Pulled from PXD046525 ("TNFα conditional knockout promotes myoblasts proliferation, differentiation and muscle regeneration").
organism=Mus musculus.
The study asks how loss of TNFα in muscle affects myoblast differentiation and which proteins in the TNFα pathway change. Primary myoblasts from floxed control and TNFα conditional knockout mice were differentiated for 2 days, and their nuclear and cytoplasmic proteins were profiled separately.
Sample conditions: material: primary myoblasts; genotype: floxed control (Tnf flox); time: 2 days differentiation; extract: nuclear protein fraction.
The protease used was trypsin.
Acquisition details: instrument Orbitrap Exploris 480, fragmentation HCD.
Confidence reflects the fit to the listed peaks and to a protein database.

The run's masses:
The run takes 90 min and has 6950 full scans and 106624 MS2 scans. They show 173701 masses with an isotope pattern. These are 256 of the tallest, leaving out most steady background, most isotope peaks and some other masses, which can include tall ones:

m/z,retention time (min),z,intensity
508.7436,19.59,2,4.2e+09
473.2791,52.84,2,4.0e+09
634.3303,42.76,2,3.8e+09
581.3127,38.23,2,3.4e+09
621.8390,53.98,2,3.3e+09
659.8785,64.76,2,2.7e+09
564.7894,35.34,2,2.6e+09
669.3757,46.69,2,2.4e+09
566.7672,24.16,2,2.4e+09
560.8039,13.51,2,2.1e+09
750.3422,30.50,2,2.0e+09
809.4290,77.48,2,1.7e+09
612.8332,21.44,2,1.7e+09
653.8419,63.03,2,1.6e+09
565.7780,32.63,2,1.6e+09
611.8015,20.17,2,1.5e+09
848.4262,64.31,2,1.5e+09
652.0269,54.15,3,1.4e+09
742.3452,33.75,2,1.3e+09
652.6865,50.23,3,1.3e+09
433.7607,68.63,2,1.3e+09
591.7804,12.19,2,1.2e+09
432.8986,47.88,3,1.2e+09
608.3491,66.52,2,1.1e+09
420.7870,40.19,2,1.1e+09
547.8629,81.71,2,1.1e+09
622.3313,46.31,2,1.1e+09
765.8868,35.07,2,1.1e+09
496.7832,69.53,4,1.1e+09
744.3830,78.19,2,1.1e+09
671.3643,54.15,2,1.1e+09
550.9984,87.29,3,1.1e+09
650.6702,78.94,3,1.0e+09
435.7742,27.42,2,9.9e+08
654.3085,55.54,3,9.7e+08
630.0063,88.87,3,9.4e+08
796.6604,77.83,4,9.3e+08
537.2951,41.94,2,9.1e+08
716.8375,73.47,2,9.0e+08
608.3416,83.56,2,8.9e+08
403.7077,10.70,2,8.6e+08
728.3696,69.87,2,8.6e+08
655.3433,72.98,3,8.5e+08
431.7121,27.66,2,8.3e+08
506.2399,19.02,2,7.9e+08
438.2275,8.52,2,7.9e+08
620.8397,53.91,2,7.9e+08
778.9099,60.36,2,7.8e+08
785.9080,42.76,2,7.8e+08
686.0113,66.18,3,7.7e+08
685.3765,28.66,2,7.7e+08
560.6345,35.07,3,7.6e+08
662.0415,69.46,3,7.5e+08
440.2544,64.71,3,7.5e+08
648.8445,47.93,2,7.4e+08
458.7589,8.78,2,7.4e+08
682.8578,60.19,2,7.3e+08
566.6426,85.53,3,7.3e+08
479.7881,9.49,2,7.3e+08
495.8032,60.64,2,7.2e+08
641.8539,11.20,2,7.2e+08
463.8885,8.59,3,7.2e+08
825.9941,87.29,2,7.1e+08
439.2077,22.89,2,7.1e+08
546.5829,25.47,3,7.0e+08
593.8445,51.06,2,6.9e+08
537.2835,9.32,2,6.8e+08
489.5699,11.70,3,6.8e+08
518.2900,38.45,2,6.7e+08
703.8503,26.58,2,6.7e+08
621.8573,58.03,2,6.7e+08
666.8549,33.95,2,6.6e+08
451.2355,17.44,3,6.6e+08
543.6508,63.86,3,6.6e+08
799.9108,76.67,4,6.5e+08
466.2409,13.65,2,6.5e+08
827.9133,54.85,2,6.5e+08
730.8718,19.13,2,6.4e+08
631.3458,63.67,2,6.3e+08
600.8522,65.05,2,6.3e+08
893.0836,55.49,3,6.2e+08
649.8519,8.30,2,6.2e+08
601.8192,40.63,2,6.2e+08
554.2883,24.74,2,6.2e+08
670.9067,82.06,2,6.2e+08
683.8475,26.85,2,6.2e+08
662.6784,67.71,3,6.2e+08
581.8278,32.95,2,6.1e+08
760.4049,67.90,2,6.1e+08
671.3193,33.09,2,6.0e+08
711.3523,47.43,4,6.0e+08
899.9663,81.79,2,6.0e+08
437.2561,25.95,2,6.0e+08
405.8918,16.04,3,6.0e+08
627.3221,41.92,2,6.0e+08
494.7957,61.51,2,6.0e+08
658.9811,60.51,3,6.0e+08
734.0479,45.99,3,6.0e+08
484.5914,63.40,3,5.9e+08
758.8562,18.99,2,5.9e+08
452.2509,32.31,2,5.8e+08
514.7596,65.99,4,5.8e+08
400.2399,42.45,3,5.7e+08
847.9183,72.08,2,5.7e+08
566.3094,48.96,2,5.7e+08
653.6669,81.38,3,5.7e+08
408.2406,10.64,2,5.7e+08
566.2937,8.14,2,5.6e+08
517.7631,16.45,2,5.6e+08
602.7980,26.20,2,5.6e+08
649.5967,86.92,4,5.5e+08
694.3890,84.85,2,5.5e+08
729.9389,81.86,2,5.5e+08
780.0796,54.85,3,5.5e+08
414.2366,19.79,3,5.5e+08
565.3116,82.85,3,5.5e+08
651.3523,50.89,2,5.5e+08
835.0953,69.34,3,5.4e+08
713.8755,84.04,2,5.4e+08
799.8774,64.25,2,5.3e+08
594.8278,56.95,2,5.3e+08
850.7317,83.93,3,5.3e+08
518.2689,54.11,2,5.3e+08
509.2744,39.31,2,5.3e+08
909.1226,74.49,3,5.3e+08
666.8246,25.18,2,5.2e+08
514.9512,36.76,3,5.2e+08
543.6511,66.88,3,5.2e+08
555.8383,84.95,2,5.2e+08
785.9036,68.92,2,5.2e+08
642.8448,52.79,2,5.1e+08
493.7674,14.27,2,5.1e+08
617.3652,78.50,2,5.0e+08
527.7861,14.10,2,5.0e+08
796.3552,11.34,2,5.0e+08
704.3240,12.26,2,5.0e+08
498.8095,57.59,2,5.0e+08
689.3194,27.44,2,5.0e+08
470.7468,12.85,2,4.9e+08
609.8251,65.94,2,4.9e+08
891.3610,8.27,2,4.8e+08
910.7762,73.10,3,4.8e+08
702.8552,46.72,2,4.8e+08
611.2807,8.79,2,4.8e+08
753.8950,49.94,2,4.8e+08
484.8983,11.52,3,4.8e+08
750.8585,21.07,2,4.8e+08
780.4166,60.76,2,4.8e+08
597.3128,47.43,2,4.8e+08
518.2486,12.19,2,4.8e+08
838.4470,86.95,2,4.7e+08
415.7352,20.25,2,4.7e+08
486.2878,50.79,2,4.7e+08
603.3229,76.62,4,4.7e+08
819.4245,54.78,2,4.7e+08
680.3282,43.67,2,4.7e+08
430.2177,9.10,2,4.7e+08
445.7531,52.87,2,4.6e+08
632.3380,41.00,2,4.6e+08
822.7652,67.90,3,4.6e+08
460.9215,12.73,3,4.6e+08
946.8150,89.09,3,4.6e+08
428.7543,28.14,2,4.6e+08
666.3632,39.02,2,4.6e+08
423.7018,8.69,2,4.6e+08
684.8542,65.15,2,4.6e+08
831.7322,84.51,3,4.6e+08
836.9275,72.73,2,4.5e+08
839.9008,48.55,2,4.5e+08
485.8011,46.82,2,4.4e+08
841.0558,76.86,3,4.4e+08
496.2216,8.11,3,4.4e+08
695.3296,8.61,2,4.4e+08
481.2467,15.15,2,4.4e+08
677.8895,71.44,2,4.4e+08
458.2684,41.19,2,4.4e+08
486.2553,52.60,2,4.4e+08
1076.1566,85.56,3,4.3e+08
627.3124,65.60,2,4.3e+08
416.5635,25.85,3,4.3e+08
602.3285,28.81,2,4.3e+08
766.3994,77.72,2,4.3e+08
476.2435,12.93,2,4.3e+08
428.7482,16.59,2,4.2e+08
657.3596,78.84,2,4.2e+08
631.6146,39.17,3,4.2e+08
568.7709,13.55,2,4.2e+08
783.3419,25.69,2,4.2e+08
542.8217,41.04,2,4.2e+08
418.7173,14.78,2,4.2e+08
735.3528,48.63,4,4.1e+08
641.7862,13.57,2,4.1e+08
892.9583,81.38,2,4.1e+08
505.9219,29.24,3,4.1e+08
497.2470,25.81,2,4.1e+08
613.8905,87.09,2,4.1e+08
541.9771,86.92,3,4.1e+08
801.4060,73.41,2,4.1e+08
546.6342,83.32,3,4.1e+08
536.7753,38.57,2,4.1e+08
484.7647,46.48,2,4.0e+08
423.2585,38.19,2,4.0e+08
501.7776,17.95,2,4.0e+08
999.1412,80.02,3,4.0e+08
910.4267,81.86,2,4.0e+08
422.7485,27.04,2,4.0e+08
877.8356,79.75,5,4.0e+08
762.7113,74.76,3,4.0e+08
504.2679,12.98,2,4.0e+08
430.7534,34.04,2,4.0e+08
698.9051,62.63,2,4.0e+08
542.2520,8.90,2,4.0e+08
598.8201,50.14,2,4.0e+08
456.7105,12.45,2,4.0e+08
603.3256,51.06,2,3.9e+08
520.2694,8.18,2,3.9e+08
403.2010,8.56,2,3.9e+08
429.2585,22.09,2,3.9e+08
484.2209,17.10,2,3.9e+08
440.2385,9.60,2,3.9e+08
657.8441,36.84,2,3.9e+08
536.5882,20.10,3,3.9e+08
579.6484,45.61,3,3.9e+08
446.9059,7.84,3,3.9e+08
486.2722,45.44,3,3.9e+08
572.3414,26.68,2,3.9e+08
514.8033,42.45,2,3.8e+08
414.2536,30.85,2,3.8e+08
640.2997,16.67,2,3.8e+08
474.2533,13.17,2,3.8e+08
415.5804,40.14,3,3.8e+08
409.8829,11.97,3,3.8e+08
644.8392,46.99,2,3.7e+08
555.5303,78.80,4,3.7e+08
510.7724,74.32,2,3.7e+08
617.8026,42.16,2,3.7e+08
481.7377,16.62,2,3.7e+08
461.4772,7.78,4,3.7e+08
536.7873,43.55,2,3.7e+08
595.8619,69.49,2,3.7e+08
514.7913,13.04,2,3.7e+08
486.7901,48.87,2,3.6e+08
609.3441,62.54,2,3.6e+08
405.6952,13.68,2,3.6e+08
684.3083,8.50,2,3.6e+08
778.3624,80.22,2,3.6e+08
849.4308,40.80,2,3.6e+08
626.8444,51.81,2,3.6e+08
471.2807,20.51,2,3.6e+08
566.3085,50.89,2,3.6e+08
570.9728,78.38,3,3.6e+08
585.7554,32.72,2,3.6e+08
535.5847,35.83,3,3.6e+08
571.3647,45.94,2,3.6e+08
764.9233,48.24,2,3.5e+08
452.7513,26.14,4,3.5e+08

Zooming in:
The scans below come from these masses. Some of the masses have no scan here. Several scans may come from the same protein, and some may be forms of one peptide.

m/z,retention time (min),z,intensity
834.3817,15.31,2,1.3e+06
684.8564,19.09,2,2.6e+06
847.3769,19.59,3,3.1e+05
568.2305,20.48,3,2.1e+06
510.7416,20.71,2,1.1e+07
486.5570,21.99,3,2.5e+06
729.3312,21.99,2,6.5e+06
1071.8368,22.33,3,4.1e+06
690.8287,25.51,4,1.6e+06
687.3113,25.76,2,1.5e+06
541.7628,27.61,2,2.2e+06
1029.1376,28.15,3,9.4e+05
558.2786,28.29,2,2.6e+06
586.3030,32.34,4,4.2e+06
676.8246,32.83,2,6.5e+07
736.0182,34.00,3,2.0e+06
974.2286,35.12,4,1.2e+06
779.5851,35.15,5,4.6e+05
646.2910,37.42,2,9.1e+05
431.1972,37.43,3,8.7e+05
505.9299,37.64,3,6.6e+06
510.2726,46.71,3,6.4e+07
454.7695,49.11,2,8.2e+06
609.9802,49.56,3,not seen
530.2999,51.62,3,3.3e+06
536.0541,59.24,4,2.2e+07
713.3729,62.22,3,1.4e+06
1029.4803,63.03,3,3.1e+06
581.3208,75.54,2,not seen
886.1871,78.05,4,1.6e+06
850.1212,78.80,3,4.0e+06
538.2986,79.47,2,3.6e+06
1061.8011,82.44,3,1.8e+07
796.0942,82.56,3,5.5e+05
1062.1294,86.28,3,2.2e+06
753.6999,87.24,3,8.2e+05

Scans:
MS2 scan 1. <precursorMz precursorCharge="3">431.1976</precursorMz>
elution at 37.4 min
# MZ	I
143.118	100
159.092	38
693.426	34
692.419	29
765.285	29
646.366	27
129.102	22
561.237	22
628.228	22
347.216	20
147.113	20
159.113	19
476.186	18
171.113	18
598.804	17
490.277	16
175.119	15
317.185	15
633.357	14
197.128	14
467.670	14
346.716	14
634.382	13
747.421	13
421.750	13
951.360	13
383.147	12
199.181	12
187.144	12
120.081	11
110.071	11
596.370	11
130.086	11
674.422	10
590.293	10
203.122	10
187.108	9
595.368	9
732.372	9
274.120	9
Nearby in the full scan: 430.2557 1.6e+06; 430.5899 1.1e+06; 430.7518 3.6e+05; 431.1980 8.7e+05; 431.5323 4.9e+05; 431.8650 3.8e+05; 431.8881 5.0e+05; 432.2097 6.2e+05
Candidate: AVGIWHCGSCMK (0.90)
Protein: Large ribosomal subunit protein eL43 (Rpl37a, P61514)
Peak labels: 147.113 -> y1; 628.228 -> y6; 765.285 -> y7; 383.147 -> y7^2; 951.360 -> y8; 476.186 -> y8^2; 561.237 -> y10^2; 171.113 -> b2; 129.102 -> y1-H2O; 130.086 -> y1-NH3; 467.670 -> y8-NH3^2; 143.118 -> a2; 110.071 -> imm. H; 159.092 -> imm. W

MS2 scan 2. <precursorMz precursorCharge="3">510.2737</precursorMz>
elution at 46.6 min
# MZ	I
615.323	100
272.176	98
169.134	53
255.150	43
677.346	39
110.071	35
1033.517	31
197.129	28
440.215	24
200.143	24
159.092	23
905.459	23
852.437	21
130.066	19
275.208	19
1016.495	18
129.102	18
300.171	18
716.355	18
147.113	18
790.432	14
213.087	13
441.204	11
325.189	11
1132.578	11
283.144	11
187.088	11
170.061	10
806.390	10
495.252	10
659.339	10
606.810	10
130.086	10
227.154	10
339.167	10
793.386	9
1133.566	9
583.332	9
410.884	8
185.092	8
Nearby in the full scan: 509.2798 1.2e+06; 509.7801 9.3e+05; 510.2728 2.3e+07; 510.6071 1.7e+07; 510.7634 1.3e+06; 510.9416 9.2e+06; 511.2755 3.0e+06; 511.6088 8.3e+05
Candidate: WLPVQDLGTEDKK (0.99)
Protein: Signal peptidase complex subunit 1 (Spcs1, Q9D958)
Peak labels: 147.113 -> y1; 275.208 -> y2; 677.346 -> y6; 790.432 -> y7; 905.459 -> y8; 1033.517 -> y9; 1132.578 -> y10; 615.323 -> y11^2; 300.171 -> b2; 129.102 -> y1-H2O; 130.086 -> y1-NH3; 659.339 -> y6-H2O; 1016.495 -> y9-NH3; 606.810 -> y11-NH3^2; 272.176 -> a2; 169.134 -> int PV-CO; 197.129 -> int PV; 325.189 -> int PVQ; 440.215 -> int PVQD; 159.092 -> imm. W

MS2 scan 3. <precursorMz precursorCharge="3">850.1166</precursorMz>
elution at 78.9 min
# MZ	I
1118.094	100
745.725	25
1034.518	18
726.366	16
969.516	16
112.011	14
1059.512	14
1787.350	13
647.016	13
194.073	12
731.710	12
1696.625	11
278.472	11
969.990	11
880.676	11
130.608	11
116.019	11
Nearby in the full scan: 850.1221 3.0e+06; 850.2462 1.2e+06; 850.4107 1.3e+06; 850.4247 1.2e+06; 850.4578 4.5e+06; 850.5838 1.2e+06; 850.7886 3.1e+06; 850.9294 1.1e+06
Candidate: no reliable match

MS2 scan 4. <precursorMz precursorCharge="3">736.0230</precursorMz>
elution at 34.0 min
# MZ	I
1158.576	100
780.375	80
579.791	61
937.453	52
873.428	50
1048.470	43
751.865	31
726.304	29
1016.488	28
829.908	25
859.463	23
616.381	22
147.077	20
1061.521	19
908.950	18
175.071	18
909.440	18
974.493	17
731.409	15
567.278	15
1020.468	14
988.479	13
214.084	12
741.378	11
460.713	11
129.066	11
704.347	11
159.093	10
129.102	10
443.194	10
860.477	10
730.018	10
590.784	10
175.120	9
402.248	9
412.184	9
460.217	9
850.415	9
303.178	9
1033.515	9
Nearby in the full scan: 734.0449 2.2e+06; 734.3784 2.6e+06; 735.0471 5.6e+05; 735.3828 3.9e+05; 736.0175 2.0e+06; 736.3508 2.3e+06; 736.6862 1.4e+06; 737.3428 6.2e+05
Candidate: none found

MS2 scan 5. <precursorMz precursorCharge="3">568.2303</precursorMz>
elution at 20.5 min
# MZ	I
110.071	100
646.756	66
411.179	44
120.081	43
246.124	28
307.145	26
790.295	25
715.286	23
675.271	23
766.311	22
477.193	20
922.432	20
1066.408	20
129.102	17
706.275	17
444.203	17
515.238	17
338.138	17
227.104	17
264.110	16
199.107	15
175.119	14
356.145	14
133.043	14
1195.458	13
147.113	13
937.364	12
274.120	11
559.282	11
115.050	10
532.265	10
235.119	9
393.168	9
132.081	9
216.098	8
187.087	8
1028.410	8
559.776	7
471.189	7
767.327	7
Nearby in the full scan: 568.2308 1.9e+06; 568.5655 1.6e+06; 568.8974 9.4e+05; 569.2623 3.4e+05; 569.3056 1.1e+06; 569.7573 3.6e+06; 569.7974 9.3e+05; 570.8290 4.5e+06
Candidate: SWHPEEFN[+0.9840]C[+57.0215]AHC[+57.0215]K (0.99)
Protein: PDZ and LIM domain protein 5 (Pdlim5, Q8CI51)
Peak labels: 147.113 -> y1; 307.145 -> y2; 444.203 -> y3; 515.238 -> y4; 675.271 -> y5; 338.138 -> y5^2; 790.295 -> y6; 937.364 -> y7; 1066.408 -> y8; 1195.458 -> y9; 646.756 -> y10^2; 715.286 -> y11^2; 477.193 -> y11^3; 274.120 -> b2; 411.179 -> b3; 766.311 -> b6; 1028.410 -> b8; 129.102 -> y1-H2O; 706.275 -> y11-H2O^2; 393.168 -> b3-H2O; 246.124 -> a2; 199.107 -> int PE-CO; 227.104 -> int PE; 235.119 -> int HP; 356.145 -> int PEE; 110.071 -> imm. H; 120.081 -> imm. F; 133.043 -> imm. C(cam)

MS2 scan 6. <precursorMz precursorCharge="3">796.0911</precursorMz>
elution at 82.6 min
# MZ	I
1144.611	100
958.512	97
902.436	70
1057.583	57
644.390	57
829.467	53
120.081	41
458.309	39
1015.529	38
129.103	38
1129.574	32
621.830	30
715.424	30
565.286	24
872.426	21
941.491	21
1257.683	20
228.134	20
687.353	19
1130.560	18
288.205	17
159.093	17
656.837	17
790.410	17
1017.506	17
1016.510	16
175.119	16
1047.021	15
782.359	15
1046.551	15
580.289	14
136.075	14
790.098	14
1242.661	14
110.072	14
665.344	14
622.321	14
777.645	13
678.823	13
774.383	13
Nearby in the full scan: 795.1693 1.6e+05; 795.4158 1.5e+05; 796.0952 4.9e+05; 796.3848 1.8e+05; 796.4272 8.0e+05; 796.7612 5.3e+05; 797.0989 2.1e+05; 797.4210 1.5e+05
Candidate: KPNEFASQINLSVENAWGILR (0.99)
Protein: Eukaryotic translation initiation factor 3 subunit D (Eif3d, O70194)
Peak labels: 175.119 -> y1; 288.205 -> y2; 458.309 -> y4; 644.390 -> y5; 715.424 -> y6; 829.467 -> y7; 958.512 -> y8; 1057.583 -> y9; 1144.611 -> y10; 1257.683 -> y11; 687.353 -> b6; 774.383 -> b7; 902.436 -> b8; 1015.529 -> b9; 1129.574 -> b10; 565.286 -> b10^2; 1242.661 -> b11; 621.830 -> b11^2; 665.344 -> b12^2; 941.491 -> y8-NH3; 656.837 -> b12-NH3^2; 790.098 -> parent-H2O^3; 790.410 -> parent-NH3^3; 228.134 -> int IN; 120.081 -> imm. F; 159.093 -> imm. W

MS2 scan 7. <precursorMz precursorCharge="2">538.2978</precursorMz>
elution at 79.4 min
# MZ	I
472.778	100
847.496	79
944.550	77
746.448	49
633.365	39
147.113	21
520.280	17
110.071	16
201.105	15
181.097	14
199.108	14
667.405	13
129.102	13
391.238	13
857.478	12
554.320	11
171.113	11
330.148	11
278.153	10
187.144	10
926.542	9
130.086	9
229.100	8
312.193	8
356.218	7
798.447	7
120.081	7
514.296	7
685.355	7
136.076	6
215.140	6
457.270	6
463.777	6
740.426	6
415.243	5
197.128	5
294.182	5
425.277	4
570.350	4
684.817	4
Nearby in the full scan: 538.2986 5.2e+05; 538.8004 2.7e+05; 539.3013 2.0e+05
Candidate: MPTLIELMK (0.99)
Protein: Importin subunit beta-1 (Kpnb1, P70168)
Peak labels: 147.113 -> y1; 278.153 -> y2; 391.238 -> y3; 520.280 -> y4; 633.365 -> y5; 746.448 -> y6; 847.496 -> y7; 944.550 -> y8; 472.778 -> y8^2; 229.100 -> b2; 330.148 -> b3; 685.355 -> b6; 798.447 -> b7; 129.102 -> y1-H2O; 130.086 -> y1-NH3; 415.243 -> y7-H2O^2; 926.542 -> y8-H2O; 463.777 -> y8-H2O^2; 201.105 -> a2; 171.113 -> int PT-CO; 181.097 -> int PT-H2O; 187.144 -> int TL-CO; 197.128 -> int TL-H2O; 199.108 -> int PT; 215.140 -> int TL; 294.182 -> int PTL-H2O; 312.193 -> int PTL; 356.218 -> int LIE; 425.277 -> int PTLI; 457.270 -> int TLIE; 554.320 -> int PTLIE; 667.405 -> int PTLIEL

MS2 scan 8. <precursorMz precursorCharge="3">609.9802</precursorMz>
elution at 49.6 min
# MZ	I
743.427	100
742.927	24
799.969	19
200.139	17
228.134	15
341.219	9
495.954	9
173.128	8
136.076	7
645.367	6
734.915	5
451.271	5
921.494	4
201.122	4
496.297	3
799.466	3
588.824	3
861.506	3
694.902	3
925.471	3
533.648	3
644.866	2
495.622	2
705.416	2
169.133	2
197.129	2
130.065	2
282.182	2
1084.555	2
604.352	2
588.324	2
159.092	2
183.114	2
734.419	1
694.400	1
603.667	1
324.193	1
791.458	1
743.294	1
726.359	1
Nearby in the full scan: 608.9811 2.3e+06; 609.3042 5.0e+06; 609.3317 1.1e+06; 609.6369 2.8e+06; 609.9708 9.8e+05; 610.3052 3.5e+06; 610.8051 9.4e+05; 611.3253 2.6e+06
Candidate: TVAGGAWTYN[+0.9840]TTSAVTVK (0.55)
Protein: Large ribosomal subunit protein eL43 (Rpl37a, P61514), if the peptide is right
Peak labels: 705.416 -> y7; 921.494 -> y9; 1084.555 -> y10; 201.122 -> b2; 183.114 -> b2-H2O; 726.359 -> b8-H2O; 173.128 -> a2; 136.076 -> imm. Y; 159.092 -> imm. W

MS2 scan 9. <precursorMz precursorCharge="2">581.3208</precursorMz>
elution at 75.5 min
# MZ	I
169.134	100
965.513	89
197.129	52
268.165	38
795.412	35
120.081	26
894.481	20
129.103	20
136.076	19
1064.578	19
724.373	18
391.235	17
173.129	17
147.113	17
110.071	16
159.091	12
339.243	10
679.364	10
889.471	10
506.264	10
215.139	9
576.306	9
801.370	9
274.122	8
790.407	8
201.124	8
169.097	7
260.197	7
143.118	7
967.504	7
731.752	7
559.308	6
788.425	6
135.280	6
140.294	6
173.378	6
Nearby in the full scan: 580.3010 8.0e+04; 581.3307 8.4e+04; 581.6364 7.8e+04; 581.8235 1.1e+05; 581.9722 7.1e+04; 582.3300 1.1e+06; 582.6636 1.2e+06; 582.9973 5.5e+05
Candidate: PVAVAFADMLK (0.99)
Protein: Tropomodulin-3 (Tmod3, Q9JHJ0)
Peak labels: 147.113 -> y1; 260.197 -> y2; 391.235 -> y3; 506.264 -> y4; 724.373 -> y6; 795.412 -> y7; 894.481 -> y8; 965.513 -> y9; 1064.578 -> y10; 197.129 -> b2; 268.165 -> b3; 129.103 -> y1-H2O; 169.134 -> a2; 120.081 -> imm. F

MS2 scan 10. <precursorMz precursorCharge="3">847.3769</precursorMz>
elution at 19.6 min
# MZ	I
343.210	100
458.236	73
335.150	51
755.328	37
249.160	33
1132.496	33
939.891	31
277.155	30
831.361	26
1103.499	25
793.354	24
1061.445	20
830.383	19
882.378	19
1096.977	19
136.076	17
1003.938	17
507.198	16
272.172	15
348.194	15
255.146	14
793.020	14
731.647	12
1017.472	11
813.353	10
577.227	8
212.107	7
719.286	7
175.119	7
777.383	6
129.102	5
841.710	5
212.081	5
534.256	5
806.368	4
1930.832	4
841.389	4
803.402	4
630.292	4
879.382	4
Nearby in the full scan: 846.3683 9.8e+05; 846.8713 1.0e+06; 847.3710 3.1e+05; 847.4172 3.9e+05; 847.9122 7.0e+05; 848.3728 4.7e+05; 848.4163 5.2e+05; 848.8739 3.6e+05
Candidate: YLAADKDGNVTC[+57.0215]EREVPDGDC[+57.0215]R (0.99)
Protein: Fascin (Fscn1, Q61553)
Peak labels: 175.119 -> y1; 335.150 -> y2; 507.198 -> y4; 719.286 -> y6; 1103.499 -> y9; 882.378 -> y15^2; 939.891 -> y16^2; 1003.938 -> y17^2; 1061.445 -> y18^2; 1096.977 -> y19^2; 731.647 -> y19^3; 1132.496 -> y20^2; 755.328 -> y20^3; 793.020 -> y21^3; 277.155 -> b2; 348.194 -> b3; 534.256 -> b5; 777.383 -> b7; 1017.472 -> b18^2; 249.160 -> a2; 841.389 -> parent-H2O^3; 841.710 -> parent-NH3^3; 136.076 -> imm. Y; 793.354 -> y21^3 M+1

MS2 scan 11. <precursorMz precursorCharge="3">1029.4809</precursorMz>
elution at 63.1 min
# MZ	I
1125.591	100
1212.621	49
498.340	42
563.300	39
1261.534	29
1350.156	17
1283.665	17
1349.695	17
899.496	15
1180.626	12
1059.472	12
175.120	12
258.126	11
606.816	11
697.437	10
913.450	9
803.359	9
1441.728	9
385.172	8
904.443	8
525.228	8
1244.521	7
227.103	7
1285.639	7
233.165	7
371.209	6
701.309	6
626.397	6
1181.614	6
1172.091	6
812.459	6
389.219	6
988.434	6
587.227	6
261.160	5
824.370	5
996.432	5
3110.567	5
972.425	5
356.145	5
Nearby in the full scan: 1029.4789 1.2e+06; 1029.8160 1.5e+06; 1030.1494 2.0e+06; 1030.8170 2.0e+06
Candidate: WALSTEDANASDPSAEGTASPESDAQPLIR (0.99)
Protein: Cytospin-B (Specc1, Q5SXY1)
Peak labels: 175.120 -> y1; 498.340 -> y4; 626.397 -> y5; 697.437 -> y6; 812.459 -> y7; 899.496 -> y8; 1125.591 -> y10; 563.300 -> y10^2; 1212.621 -> y11; 606.816 -> y11^2; 1283.665 -> y12; 1441.728 -> y14; 913.450 -> y18^2; 258.126 -> b2; 371.209 -> b3; 803.359 -> b7; 988.434 -> b9; 1059.472 -> b10; 1261.534 -> b12; 904.443 -> y18-H2O^2; 1244.521 -> b12-NH3; 227.103 -> int PE; 385.172 -> int PSAE

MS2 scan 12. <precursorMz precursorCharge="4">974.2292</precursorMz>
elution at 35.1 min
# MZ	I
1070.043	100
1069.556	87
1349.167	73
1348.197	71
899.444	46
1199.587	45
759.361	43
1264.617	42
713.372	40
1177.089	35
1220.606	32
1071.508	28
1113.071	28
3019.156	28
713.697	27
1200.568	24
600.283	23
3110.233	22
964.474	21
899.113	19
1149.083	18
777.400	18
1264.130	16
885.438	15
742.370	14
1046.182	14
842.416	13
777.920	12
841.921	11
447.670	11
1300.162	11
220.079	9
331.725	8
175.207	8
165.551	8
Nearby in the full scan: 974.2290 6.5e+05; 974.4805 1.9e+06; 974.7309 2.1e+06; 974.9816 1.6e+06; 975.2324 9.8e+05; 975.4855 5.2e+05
Candidate: KANSTQEPSQQPASSGASPLSASEGPESPGSSRPSVAGLR (0.90)
Protein: PDZ and LIM domain protein 5 (Pdlim5, Q8CI51)
Peak labels: 777.400 -> y16^2; 841.921 -> y17^2; 885.438 -> y18^2; 964.474 -> y20^2; 1069.556 -> y22^2; 713.372 -> y22^3; 1113.071 -> y23^2; 742.370 -> y23^3; 1177.089 -> y25^2; 1220.606 -> y26^2; 1264.130 -> y27^2; 899.113 -> y29^3; 759.361 -> b7; 1071.508 -> b10; 1199.587 -> b11; 600.283 -> b11^2; 842.416 -> y17^2 M+1; 899.444 -> y29^3 M+1

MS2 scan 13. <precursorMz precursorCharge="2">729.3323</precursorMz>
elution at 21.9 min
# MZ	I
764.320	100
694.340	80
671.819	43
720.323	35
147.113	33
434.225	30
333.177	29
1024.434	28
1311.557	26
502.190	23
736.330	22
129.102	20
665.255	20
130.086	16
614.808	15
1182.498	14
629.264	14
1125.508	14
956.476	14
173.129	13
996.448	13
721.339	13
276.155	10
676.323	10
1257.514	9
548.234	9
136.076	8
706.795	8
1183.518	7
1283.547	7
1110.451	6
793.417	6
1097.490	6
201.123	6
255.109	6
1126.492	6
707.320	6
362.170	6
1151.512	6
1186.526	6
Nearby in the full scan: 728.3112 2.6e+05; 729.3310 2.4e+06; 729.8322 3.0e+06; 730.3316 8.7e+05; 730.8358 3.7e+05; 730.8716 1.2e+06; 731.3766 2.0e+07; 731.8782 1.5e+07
Candidate: DRDDYVPYTGEK (0.99)
Protein: Tropomodulin-3 (Tmod3, Q9JHJ0)
Peak labels: 147.113 -> y1; 276.155 -> y2; 333.177 -> y3; 434.225 -> y4; 694.340 -> y6; 793.417 -> y7; 956.476 -> y8; 1186.526 -> y10; 671.819 -> y11^2; 502.190 -> b4; 665.255 -> b5; 764.320 -> b6; 1024.434 -> b8; 1182.498 -> b10; 1311.557 -> b11; 129.102 -> y1-H2O; 130.086 -> y1-NH3; 676.323 -> y6-H2O; 255.109 -> b2-NH3; 736.330 -> a6; 996.448 -> a8; 1283.547 -> a11; 720.323 -> parent-H2O^2; 362.170 -> int PYT; 548.234 -> int PYTGE; 136.076 -> imm. Y

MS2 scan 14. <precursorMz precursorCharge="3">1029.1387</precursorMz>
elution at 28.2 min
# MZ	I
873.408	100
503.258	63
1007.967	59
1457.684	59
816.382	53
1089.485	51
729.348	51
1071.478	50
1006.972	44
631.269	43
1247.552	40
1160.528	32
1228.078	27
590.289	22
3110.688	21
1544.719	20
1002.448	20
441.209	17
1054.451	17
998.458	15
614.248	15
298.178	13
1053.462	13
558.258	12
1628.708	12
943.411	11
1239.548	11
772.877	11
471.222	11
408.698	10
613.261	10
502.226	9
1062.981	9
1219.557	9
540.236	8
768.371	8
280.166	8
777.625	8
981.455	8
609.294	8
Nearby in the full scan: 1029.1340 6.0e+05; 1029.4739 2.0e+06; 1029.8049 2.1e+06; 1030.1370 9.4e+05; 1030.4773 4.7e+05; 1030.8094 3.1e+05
Candidate: ANSTQEPSQQPASSGASPLSASEGPESPGSSR (0.90)
Protein: PDZ and LIM domain protein 5 (Pdlim5, Q8CI51)
Peak labels: 503.258 -> y5; 590.289 -> y6; 816.382 -> y8; 408.698 -> y8^2; 873.408 -> y9; 1002.448 -> y10; 1089.485 -> y11; 1160.528 -> y12; 1247.552 -> y13; 1457.684 -> y15; 729.348 -> y15^2; 1544.719 -> y16; 772.877 -> y16^2; 1007.967 -> y22^2; 1228.078 -> y26^2; 502.226 -> b5; 631.269 -> b6; 943.411 -> b9; 1071.478 -> b10; 1239.548 -> b12; 1628.708 -> b17; 1062.981 -> y23-H2O^2; 1219.557 -> y26-NH3^2; 613.261 -> b6-H2O; 614.248 -> b6-NH3; 1053.462 -> b10-H2O; 1054.451 -> b10-NH3; 280.166 -> int SPL-H2O; 298.178 -> int SPL; 441.209 -> int PSQQ; 471.222 -> int PASSGA

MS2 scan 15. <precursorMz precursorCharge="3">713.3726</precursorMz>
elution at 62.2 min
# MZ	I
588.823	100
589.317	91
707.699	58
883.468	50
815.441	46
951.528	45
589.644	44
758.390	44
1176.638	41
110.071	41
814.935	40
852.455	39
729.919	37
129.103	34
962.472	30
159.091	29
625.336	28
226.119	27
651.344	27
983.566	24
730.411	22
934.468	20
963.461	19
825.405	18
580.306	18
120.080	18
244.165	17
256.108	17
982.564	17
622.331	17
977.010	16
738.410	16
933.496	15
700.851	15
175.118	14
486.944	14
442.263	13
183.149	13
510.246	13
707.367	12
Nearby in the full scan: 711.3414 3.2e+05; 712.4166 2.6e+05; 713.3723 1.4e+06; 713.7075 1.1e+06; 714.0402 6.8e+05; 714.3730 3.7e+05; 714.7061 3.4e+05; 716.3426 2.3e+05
Candidate: WSVHIAMHPQVNIYSVTR (0.99)
Protein: Fascin (Fscn1, Q61553)
Peak labels: 175.118 -> y1; 625.336 -> y5; 738.410 -> y6; 852.455 -> y7; 951.528 -> y8; 1176.638 -> y10; 588.823 -> y10^2; 758.390 -> y13^2; 814.935 -> y14^2; 883.468 -> y15^2; 622.331 -> y16^3; 651.344 -> y17^3; 510.246 -> b4; 825.405 -> b7; 962.472 -> b8; 700.851 -> b12^2; 580.306 -> y10-NH3^2; 256.108 -> b2-H2O; 934.468 -> a8; 707.367 -> parent-H2O^3; 707.699 -> parent-NH3^3; 226.119 -> int PQ; 110.071 -> imm. H; 159.091 -> imm. W; 815.441 -> y14^2 M+1

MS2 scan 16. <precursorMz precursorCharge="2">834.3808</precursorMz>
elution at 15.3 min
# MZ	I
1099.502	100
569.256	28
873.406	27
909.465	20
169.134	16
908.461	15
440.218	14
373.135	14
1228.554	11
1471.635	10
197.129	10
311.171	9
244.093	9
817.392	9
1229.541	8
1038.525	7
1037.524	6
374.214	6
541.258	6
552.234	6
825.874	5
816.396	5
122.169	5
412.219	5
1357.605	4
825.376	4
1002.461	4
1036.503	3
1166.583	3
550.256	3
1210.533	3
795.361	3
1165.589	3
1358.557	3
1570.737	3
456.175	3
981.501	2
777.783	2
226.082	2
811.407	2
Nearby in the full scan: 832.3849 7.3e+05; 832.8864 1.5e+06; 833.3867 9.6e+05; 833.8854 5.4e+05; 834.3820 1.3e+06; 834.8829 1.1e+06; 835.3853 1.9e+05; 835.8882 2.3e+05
Candidate: PVNEEPEPSEADAAGR (0.90)
Protein: Cytospin-B (Specc1, Q5SXY1)
Peak labels: 374.214 -> y4; 873.406 -> y9; 1002.461 -> y10; 1099.502 -> y11; 550.256 -> y11^2; 1228.554 -> y12; 1357.605 -> y13; 1471.635 -> y14; 197.129 -> b2; 311.171 -> b3; 440.218 -> b4; 569.256 -> b5; 795.361 -> b7; 541.258 -> y11-H2O^2; 1210.533 -> y12-H2O; 552.234 -> b5-NH3; 169.134 -> a2; 412.219 -> a4; 825.376 -> parent-H2O^2; 825.874 -> parent-NH3^2; 226.082 -> int NE-H2O; 244.093 -> int NE; 373.135 -> int NEE

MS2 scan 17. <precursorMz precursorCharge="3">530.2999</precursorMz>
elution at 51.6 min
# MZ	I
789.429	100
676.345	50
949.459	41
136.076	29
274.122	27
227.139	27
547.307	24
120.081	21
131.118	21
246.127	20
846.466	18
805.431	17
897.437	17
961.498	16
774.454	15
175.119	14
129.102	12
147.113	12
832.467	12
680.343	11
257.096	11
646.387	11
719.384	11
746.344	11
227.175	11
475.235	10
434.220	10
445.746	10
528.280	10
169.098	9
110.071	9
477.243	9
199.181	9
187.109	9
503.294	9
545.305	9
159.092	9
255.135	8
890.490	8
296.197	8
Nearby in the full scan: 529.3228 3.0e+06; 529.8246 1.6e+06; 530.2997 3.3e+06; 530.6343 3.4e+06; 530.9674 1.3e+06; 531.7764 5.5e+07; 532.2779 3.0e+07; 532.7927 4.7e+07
Candidate: no confident match

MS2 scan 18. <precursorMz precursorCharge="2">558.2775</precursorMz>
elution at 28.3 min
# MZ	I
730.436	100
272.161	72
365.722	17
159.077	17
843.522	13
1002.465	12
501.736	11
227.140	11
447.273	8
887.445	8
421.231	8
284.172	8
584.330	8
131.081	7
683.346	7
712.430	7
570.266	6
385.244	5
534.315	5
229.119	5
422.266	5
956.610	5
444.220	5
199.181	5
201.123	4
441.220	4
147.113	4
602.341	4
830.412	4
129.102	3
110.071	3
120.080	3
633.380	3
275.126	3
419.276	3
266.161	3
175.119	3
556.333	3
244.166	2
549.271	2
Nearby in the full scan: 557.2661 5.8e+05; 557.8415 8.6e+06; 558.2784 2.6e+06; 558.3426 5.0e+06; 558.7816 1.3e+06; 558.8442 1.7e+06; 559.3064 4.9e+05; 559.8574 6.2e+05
Candidate: LN[+0.9840]GFLEHER (0.99)
Protein: Cytospin-B (Specc1, Q5SXY1)
Peak labels: 175.119 -> y1; 441.220 -> y3; 570.266 -> y4; 683.346 -> y5; 830.412 -> y6; 887.445 -> y7; 444.220 -> y7^2; 1002.465 -> y8; 501.736 -> y8^2; 229.119 -> b2; 201.123 -> a2; 549.271 -> parent-H2O^2; 110.071 -> imm. H; 120.080 -> imm. F

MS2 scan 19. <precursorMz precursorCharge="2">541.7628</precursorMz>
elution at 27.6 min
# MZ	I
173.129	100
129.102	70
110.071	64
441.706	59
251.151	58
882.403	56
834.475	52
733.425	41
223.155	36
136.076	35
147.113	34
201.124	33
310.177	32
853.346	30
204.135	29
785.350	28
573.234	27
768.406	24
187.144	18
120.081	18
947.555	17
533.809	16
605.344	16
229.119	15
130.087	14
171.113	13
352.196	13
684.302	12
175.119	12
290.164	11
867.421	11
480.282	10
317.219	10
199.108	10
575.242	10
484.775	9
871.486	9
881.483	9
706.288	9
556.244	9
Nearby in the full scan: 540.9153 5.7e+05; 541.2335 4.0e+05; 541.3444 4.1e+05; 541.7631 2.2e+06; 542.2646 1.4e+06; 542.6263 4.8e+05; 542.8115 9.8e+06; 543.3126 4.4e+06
Candidate: SLPTQMDYK (0.99)
Protein: Signal peptidase complex subunit 1 (Spcs1, Q9D958)
Peak labels: 147.113 -> y1; 310.177 -> y2; 556.244 -> y4; 684.302 -> y5; 785.350 -> y6; 882.403 -> y7; 441.706 -> y7^2; 201.124 -> b2; 129.102 -> y1-H2O; 130.087 -> y1-NH3; 173.129 -> a2; 573.234 -> int PTQMD; 136.076 -> imm. Y

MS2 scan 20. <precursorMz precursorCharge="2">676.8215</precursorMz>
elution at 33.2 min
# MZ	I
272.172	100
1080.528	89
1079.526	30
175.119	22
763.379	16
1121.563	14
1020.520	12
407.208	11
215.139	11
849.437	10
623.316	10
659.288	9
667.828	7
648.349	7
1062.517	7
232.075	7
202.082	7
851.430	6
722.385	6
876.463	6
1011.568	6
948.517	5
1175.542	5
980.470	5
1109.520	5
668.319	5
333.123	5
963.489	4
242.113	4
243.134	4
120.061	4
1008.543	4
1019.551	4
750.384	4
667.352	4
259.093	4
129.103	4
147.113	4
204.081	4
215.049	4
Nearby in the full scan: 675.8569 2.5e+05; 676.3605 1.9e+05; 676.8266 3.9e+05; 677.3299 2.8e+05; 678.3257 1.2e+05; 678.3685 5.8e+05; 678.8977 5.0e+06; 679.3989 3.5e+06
Candidate: AC[+57.0215]TGSLN[+0.9840]MTLQR (0.99)
Protein: PDZ and LIM domain protein 5 (Pdlim5, Q8CI51)
Peak labels: 175.119 -> y1; 648.349 -> y5; 763.379 -> y6; 876.463 -> y7; 963.489 -> y8; 1020.520 -> y9; 1121.563 -> y10; 232.075 -> b2; 333.123 -> b3; 204.081 -> a2

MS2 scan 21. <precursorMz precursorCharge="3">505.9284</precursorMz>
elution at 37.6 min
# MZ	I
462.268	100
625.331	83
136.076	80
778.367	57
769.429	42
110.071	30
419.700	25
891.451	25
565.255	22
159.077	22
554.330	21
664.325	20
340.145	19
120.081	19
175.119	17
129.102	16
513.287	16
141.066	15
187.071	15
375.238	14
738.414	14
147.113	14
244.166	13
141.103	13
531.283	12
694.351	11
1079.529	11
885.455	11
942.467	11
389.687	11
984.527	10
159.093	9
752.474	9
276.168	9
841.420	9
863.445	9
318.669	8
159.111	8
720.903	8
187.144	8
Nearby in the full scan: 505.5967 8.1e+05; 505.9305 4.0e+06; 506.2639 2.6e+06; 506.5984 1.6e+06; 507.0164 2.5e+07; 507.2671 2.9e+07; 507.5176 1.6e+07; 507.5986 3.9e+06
Compared with scan 15, this peptide measures about 622.33 Da lighter. Recurring here: scan 15's y1, y5 and y6. Moved by the same mass, divided by the ion's charge: scan 15's b8 to 340.145 (b3 here), b12^2 to 389.687 (b7^2 here).
Candidate: AMHPQVNIYSVTR (0.99)
Protein: Fascin (Fscn1, Q61553)
Peak labels: 175.119 -> y1; 276.168 -> y2; 375.238 -> y3; 462.268 -> y4; 625.331 -> y5; 738.414 -> y6; 340.145 -> b3; 565.255 -> b5; 664.325 -> b6; 778.367 -> b7; 389.687 -> b7^2; 891.451 -> b8; 110.071 -> imm. H; 136.076 -> imm. Y

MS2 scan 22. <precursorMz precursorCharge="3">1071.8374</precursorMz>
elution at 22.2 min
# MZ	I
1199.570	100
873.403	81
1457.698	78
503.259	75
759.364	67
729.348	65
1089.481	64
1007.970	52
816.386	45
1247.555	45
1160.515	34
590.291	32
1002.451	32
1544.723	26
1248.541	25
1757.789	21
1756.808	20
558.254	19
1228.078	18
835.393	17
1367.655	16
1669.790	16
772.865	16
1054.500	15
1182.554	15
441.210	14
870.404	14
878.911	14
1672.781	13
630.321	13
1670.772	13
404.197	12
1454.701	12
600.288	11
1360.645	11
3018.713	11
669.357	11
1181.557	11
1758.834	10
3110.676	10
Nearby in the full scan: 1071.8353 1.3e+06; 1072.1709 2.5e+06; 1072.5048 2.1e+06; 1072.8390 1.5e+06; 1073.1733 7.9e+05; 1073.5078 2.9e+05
Relative to scan 14, the neutral mass is about 128.10 Da heavier. The peaks in common include scan 14's y12, y13, y15, y15^2, y16, y16^2, y22^2 and y26^2. Shifted by that mass: scan 14's b5 to 630.321 (b6 here), b6 to 759.364 (b7 here), b10 to 1199.570 (b11 here), b12 to 1367.655 (b13 here), b17 to 1756.808 (b18 here).
Candidate: KANSTQEPSQQPASSGASPLSASEGPESPGSSR (0.99)
Protein: PDZ and LIM domain protein 5 (Pdlim5, Q8CI51)
Peak labels: 503.259 -> y5; 590.291 -> y6; 816.386 -> y8; 873.403 -> y9; 1002.451 -> y10; 1089.481 -> y11; 1160.515 -> y12; 1247.555 -> y13; 1360.645 -> y14; 1457.698 -> y15; 729.348 -> y15^2; 1544.723 -> y16; 772.865 -> y16^2; 1672.781 -> y18; 1007.970 -> y22^2; 1228.078 -> y26^2; 630.321 -> b6; 759.364 -> b7; 1199.570 -> b11; 600.288 -> b11^2; 1367.655 -> b13; 1454.701 -> b14; 1669.790 -> b17; 835.393 -> b17^2; 1756.808 -> b18; 878.911 -> b18^2; 1181.557 -> b11-H2O; 1182.554 -> b11-NH3; 870.404 -> b18-NH3^2; 441.210 -> int PSQQ

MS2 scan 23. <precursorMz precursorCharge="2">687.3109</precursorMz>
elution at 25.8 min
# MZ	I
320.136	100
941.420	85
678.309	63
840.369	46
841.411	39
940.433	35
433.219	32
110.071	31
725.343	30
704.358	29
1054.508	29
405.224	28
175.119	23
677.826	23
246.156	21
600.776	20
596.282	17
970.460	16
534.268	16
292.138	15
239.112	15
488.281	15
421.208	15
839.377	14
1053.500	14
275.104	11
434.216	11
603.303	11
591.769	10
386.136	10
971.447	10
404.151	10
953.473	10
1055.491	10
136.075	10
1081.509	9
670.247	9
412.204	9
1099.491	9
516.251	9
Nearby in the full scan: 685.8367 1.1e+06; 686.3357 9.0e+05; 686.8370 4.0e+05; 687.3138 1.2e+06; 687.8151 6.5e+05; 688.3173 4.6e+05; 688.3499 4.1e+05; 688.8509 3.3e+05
Candidate: [+42.0106]-MTEEHTDLEAR (0.90)
Protein: Caveolin-3 (Cav3, P51637)
Peak labels: 175.119 -> y1; 246.156 -> y2; 488.281 -> y4; 603.303 -> y5; 704.358 -> y6; 841.411 -> y7; 421.208 -> y7^2; 970.460 -> y8; 1099.491 -> y9; 600.776 -> y10^2; 275.104 -> b2; 404.151 -> b3; 670.247 -> b5; 412.204 -> y7-H2O^2; 1081.509 -> y9-H2O; 591.769 -> y10-H2O^2; 386.136 -> b3-H2O; 678.309 -> parent-H2O^2; 110.071 -> imm. H

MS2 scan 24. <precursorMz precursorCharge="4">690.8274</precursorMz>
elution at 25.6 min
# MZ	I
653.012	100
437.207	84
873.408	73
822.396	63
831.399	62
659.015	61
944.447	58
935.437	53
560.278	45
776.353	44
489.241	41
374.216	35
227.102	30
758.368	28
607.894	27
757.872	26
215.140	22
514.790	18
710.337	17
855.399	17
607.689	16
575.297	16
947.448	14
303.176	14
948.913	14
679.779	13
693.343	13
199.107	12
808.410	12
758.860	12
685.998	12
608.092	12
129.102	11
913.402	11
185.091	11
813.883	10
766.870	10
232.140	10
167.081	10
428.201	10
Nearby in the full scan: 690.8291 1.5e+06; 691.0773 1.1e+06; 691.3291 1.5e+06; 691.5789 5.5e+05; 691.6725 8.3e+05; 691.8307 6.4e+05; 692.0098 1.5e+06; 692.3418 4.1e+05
Candidate: ELGDIQGHSRPVNEEPEPSEADAAGR (0.90)
Protein: a variant or close relative of Cytospin-B (Specc1, Q5SXY1)
Peak labels: 232.140 -> y2; 303.176 -> y3; 374.216 -> y4; 489.241 -> y5; 560.278 -> y6; 776.353 -> y8; 873.408 -> y9; 437.207 -> y9^2; 766.870 -> b14^2; 831.399 -> b15^2; 944.447 -> b17^2; 855.399 -> y9-H2O; 428.201 -> y9-H2O^2; 693.343 -> b13-H2O^2; 757.872 -> b14-H2O^2; 758.368 -> b14-NH3^2; 822.396 -> b15-H2O^2; 935.437 -> b17-H2O^2; 215.140 -> a2; 167.081 -> int PS-H2O; 185.091 -> int PS; 199.107 -> int EP-CO; 227.102 -> int EP

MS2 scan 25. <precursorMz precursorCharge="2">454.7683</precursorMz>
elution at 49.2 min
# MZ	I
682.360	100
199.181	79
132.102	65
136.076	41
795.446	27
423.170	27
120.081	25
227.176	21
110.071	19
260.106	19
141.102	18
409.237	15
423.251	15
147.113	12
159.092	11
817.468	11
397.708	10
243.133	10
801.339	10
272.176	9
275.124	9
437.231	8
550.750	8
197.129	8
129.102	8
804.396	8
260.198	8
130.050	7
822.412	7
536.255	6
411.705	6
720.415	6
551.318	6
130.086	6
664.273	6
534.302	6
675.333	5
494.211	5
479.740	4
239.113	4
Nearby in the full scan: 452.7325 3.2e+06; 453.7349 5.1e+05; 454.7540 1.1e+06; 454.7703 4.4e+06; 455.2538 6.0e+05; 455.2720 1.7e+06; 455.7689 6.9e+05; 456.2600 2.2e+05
Candidate: LIMQYLK (0.85)
Protein: WD40 repeat-containing protein SMU1 (Smu1, Q3UKJ7)
Peak labels: 147.113 -> y1; 260.198 -> y2; 551.318 -> y4; 682.360 -> y5; 795.446 -> y6; 227.176 -> b2; 129.102 -> y1-H2O; 130.086 -> y1-NH3; 199.181 -> a2; 260.106 -> int MQ; 423.170 -> int MQY; 536.255 -> int IMQY; 136.076 -> imm. Y

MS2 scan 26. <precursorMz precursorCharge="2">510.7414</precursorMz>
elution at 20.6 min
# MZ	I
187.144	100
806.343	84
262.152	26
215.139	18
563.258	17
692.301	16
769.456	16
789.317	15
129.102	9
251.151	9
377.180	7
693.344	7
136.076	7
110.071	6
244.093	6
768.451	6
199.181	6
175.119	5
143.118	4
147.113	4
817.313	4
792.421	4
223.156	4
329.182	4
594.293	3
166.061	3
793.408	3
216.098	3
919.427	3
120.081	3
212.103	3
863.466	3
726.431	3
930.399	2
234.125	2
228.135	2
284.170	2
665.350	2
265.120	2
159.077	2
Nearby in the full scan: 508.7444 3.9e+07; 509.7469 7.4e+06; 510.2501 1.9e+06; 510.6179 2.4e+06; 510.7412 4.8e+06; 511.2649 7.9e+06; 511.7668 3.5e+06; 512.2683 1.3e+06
Candidate: TLNEWDSR (0.99)
Protein: Eukaryotic translation initiation factor 3 subunit D (Eif3d, O70194)
Peak labels: 175.119 -> y1; 262.152 -> y2; 377.180 -> y3; 563.258 -> y4; 692.301 -> y5; 806.343 -> y6; 919.427 -> y7; 215.139 -> b2; 329.182 -> b3; 789.317 -> y6-NH3; 187.144 -> a2; 216.098 -> int NE-CO; 228.135 -> int LN; 244.093 -> int NE

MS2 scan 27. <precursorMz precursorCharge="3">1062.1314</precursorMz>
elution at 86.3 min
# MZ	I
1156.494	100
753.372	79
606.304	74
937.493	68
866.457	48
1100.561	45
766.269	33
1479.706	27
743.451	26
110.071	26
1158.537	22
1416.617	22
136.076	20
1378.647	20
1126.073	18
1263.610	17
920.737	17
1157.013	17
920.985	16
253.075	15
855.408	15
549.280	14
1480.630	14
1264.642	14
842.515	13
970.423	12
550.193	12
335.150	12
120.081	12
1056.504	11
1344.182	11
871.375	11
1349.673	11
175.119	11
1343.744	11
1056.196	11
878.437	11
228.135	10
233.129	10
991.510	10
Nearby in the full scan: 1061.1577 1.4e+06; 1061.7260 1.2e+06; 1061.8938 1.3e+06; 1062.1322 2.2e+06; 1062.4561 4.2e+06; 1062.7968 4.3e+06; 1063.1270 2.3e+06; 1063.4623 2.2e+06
Candidate: NN[+0.9840]VFHLEDGEPYC[+57.0215]ETDYYALFGTIC[+57.0215]R (0.60); or N[+0.9840]NVFHLEDGEPYC[+57.0215]ETDYYALFGTIC[+57.0215]R (0.35)
Protein: PDZ and LIM domain protein 5 (Pdlim5, Q8CI51)
Peak labels (best match): 175.119 -> y1; 335.150 -> y2; 549.280 -> y4; 606.304 -> y5; 753.372 -> y6; 866.457 -> y7; 937.493 -> y8; 1100.561 -> y9; 1263.610 -> y10; 1378.647 -> y11; 1479.706 -> y12; 855.408 -> b7; 970.423 -> b8; 1156.494 -> b10; 1416.617 -> b12; 766.269 -> int PYC[+57.0215]ETD; 110.071 -> imm. H; 120.081 -> imm. F; 136.076 -> imm. Y

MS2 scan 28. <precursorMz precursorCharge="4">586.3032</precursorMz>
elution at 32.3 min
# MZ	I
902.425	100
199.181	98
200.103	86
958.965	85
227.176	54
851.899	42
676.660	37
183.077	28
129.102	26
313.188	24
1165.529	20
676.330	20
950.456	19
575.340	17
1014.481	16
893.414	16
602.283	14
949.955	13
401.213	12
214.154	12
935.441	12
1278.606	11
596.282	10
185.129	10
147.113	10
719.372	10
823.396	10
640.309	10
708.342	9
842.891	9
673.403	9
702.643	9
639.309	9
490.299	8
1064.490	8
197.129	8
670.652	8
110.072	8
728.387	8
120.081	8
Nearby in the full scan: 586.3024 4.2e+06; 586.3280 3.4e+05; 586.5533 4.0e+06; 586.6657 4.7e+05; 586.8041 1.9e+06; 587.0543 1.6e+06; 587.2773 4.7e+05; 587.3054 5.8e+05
Candidate: ILAQITGTEHLTESENDNTKK (0.99)
Protein: PDZ and LIM domain protein 5 (Pdlim5, Q8CI51)
Peak labels: 147.113 -> y1; 490.299 -> y4; 719.372 -> y6; 935.441 -> y8; 1064.490 -> y9; 1165.529 -> y10; 1278.606 -> y11; 708.342 -> y12^2; 823.396 -> y14^2; 851.899 -> y15^2; 902.425 -> y16^2; 958.965 -> y17^2; 227.176 -> b2; 129.102 -> y1-H2O; 842.891 -> y15-H2O^2; 893.414 -> y16-H2O^2; 949.955 -> y17-H2O^2; 950.456 -> y17-NH3^2; 1014.481 -> y18-NH3^2; 199.181 -> a2; 185.129 -> int LA; 200.103 -> int AQ; 313.188 -> int LAQ; 110.072 -> imm. H

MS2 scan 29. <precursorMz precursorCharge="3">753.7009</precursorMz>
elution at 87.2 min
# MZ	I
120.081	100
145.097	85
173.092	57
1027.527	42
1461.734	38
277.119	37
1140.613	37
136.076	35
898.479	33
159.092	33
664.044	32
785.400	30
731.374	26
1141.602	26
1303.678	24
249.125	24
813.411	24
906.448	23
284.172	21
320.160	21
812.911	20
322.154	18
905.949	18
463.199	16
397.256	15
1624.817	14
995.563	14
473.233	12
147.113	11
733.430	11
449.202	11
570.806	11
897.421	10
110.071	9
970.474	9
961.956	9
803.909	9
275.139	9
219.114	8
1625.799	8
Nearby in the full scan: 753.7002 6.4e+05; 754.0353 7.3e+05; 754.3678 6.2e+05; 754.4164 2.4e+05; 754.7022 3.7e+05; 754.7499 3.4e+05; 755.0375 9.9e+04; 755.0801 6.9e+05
Candidate: TAFEWYGTYLELC[+57.0215]EVLHK (0.99)
Protein: eEF1A lysine and N-terminal methyltransferase (Mettl13, Q91YR5)
Peak labels: 147.113 -> y1; 284.172 -> y2; 397.256 -> y3; 785.400 -> y6; 898.479 -> y7; 1027.527 -> y8; 1140.613 -> y9; 570.806 -> y9^2; 1303.678 -> y10; 1461.734 -> y12; 731.374 -> y12^2; 1624.817 -> y13; 812.911 -> y13^2; 905.949 -> y14^2; 970.474 -> y15^2; 173.092 -> b2; 320.160 -> b3; 449.202 -> b4; 803.909 -> y13-H2O^2; 897.421 -> y14-NH3^2; 961.956 -> y15-NH3^2; 145.097 -> a2; 219.114 -> int AF; 249.125 -> int FE-CO; 277.119 -> int FE; 463.199 -> int FEW; 110.071 -> imm. H; 120.081 -> imm. F; 136.076 -> imm. Y; 159.092 -> imm. W; 813.411 -> y13^2 M+1; 906.448 -> y14^2 M+1

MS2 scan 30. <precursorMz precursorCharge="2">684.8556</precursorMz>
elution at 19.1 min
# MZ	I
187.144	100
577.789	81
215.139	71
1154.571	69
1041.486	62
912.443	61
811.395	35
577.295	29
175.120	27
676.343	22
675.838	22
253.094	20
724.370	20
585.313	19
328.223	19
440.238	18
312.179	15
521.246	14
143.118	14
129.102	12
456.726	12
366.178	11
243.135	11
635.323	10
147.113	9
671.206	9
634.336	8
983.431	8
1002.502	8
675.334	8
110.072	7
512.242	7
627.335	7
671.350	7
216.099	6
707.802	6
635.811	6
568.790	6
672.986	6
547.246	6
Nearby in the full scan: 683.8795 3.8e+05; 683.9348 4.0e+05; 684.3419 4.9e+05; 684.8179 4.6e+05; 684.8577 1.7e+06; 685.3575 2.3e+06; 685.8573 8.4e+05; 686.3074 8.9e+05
Candidate: TILETSFHQHR (0.99)
Protein: Cytospin-B (Specc1, Q5SXY1)
Peak labels: 175.120 -> y1; 312.179 -> y2; 440.238 -> y3; 577.295 -> y4; 724.370 -> y5; 811.395 -> y6; 912.443 -> y7; 456.726 -> y7^2; 1041.486 -> y8; 521.246 -> y8^2; 1154.571 -> y9; 577.789 -> y9^2; 634.336 -> y10^2; 215.139 -> b2; 328.223 -> b3; 512.242 -> y8-H2O^2; 568.790 -> y9-H2O^2; 627.335 -> b6-H2O; 187.144 -> a2; 676.343 -> parent-NH3^2; 243.135 -> int LE; 110.072 -> imm. H

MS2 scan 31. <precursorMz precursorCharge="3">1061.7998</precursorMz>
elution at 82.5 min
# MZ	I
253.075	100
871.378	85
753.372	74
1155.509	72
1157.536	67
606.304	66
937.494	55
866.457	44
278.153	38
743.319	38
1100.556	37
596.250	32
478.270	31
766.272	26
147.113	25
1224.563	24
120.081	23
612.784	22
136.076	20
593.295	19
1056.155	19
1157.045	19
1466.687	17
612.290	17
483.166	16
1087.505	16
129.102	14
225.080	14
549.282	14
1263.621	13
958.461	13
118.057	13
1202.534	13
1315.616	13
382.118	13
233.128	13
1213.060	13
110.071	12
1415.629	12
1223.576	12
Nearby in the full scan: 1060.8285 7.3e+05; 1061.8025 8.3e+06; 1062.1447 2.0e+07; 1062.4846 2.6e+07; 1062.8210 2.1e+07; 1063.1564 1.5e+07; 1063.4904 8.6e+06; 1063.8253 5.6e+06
Candidate: NNVFHLEDGEPYC[+57.0215]ETDYYALFGTIC[+57.0215]R (0.90)
Protein: PDZ and LIM domain protein 5 (Pdlim5, Q8CI51)
Peak labels: 549.282 -> y4; 606.304 -> y5; 753.372 -> y6; 866.457 -> y7; 937.494 -> y8; 1100.556 -> y9; 1263.621 -> y10; 612.290 -> b5; 1155.509 -> b10; 1415.629 -> b12; 766.272 -> int PYC[+57.0215]ETD; 110.071 -> imm. H; 120.081 -> imm. F; 136.076 -> imm. Y

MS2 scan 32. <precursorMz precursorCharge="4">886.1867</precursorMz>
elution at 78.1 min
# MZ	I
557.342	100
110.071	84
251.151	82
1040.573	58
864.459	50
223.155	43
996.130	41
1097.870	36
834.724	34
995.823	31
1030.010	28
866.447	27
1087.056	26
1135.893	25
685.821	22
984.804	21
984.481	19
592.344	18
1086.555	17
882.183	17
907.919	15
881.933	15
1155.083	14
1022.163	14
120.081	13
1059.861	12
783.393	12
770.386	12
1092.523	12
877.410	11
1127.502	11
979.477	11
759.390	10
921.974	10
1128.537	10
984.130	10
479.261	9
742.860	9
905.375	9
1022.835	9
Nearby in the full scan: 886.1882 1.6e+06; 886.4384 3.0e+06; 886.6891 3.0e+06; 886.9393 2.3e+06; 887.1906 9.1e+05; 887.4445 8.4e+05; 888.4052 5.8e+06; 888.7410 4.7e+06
Candidate: HLDLIYNFGC[+57.0215]HLTDDYRPGVDPALSDPTLAR (0.90)
Protein: Death domain-associated protein 6 (Daxx, Q3UKR0)
Peak labels: 557.342 -> y5; 1040.573 -> y10; 864.459 -> y16^2; 921.974 -> y17^2; 979.477 -> y18^2; 1030.010 -> y19^2; 1086.555 -> y20^2; 1155.083 -> y21^2; 770.386 -> y21^3; 984.130 -> y26^3; 1097.870 -> y29^3; 251.151 -> b2; 479.261 -> b4; 592.344 -> b5; 685.821 -> b11^2; 907.919 -> b15^2; 834.724 -> b21^3; 223.155 -> a2; 881.933 -> parent-NH3^4; 110.071 -> imm. H; 120.081 -> imm. F; 882.183 -> parent-NH3^4 M+1; 1087.056 -> y20^2 M+1

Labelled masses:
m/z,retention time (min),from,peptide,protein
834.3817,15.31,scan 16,PVNEEPEPSEADAAGR,Specc1
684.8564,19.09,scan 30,TILETSFHQHR,Specc1
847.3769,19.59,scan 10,YLAADKDGNVTC[+57.0215]EREVPDGDC[+57.0215]R,Fscn1
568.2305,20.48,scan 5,SWHPEEFN[+0.9840]C[+57.0215]AHC[+57.0215]K,Pdlim5
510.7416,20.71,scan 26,TLNEWDSR,Eif3d
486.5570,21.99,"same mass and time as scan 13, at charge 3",DRDDYVPYTGEK,Tmod3
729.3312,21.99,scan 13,DRDDYVPYTGEK,Tmod3
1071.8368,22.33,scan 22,KANSTQEPSQQPASSGASPLSASEGPESPGSSR,Pdlim5
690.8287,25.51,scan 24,ELGDIQGHSRPVNEEPEPSEADAAGR,a variant or close relative of Specc1
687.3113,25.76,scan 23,[+42.0106]-MTEEHTDLEAR,Cav3
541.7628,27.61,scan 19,SLPTQMDYK,Spcs1
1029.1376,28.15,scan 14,ANSTQEPSQQPASSGASPLSASEGPESPGSSR,Pdlim5
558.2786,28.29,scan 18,LN[+0.9840]GFLEHER,Specc1
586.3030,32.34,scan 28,ILAQITGTEHLTESENDNTKK,Pdlim5
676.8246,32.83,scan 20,AC[+57.0215]TGSLN[+0.9840]MTLQR,Pdlim5
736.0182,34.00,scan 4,unassigned,-
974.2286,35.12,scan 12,KANSTQEPSQQPASSGASPLSASEGPESPGSSRPSVAGLR,Pdlim5
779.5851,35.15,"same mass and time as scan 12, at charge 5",KANSTQEPSQQPASSGASPLSASEGPESPGSSRPSVAGLR,Pdlim5
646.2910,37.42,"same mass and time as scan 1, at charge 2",AVGIWHCGSCMK,Rpl37a
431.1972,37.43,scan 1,AVGIWHCGSCMK,Rpl37a
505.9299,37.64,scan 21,AMHPQVNIYSVTR,Fscn1
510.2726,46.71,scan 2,WLPVQDLGTEDKK,Spcs1
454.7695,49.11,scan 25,LIMQYLK,Smu1
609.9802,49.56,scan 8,TVAGGAWTYN[+0.9840]TTSAVTVK (uncertain),"Rpl37a, if the peptide is right"
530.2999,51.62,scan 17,unassigned,-
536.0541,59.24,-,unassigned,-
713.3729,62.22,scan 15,WSVHIAMHPQVNIYSVTR,Fscn1
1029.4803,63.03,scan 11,WALSTEDANASDPSAEGTASPESDAQPLIR,Specc1
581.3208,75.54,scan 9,PVAVAFADMLK,Tmod3
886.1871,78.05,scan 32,HLDLIYNFGC[+57.0215]HLTDDYRPGVDPALSDPTLAR,Daxx
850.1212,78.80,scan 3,unassigned,-
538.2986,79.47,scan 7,MPTLIELMK,Kpnb1
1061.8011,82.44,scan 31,NNVFHLEDGEPYC[+57.0215]ETDYYALFGTIC[+57.0215]R,Pdlim5
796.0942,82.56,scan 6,KPNEFASQINLSVENAWGILR,Eif3d
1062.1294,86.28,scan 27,NN[+0.9840]VFHLEDGEPYC[+57.0215]ETDYYALFGTIC[+57.0215]R (site uncertain),Pdlim5
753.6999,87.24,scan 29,TAFEWYGTYLELC[+57.0215]EVLHK,Mettl13

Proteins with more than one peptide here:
- Scans 2 and 19: 2 peptides of Signal peptidase complex subunit 1 (Spcs1, Q9D958). These scans cover residues 66-74 and 136-148 of its 161 residues.
- Scans 5, 12, 14, 20, 22, 27, 28 and 31: 7 peptides of PDZ and LIM domain protein 5 (Pdlim5, Q8CI51). These scans cover residues 72-83, 285-344, 433-445 and 509-534 of its 591 residues.
- Scans 6 and 26: 2 peptides of Eukaryotic translation initiation factor 3 subunit D (Eif3d, O70194). These scans cover residues 395-402 and 472-492 of its 548 residues.
- Scans 9 and 13: 2 peptides of Tropomodulin-3 (Tmod3, Q9JHJ0). These scans cover residues 82-93 and 242-252 of its 352 residues.
- Scans 10, 15 and 21: 3 peptides of Fascin (Fscn1, Q61553). These scans cover residues 69-90 and 132-149 of its 493 residues.
- Scans 11, 16, 18, 24 and 30: 5 peptides of Cytospin-B (Specc1, Q5SXY1) or of its close relatives.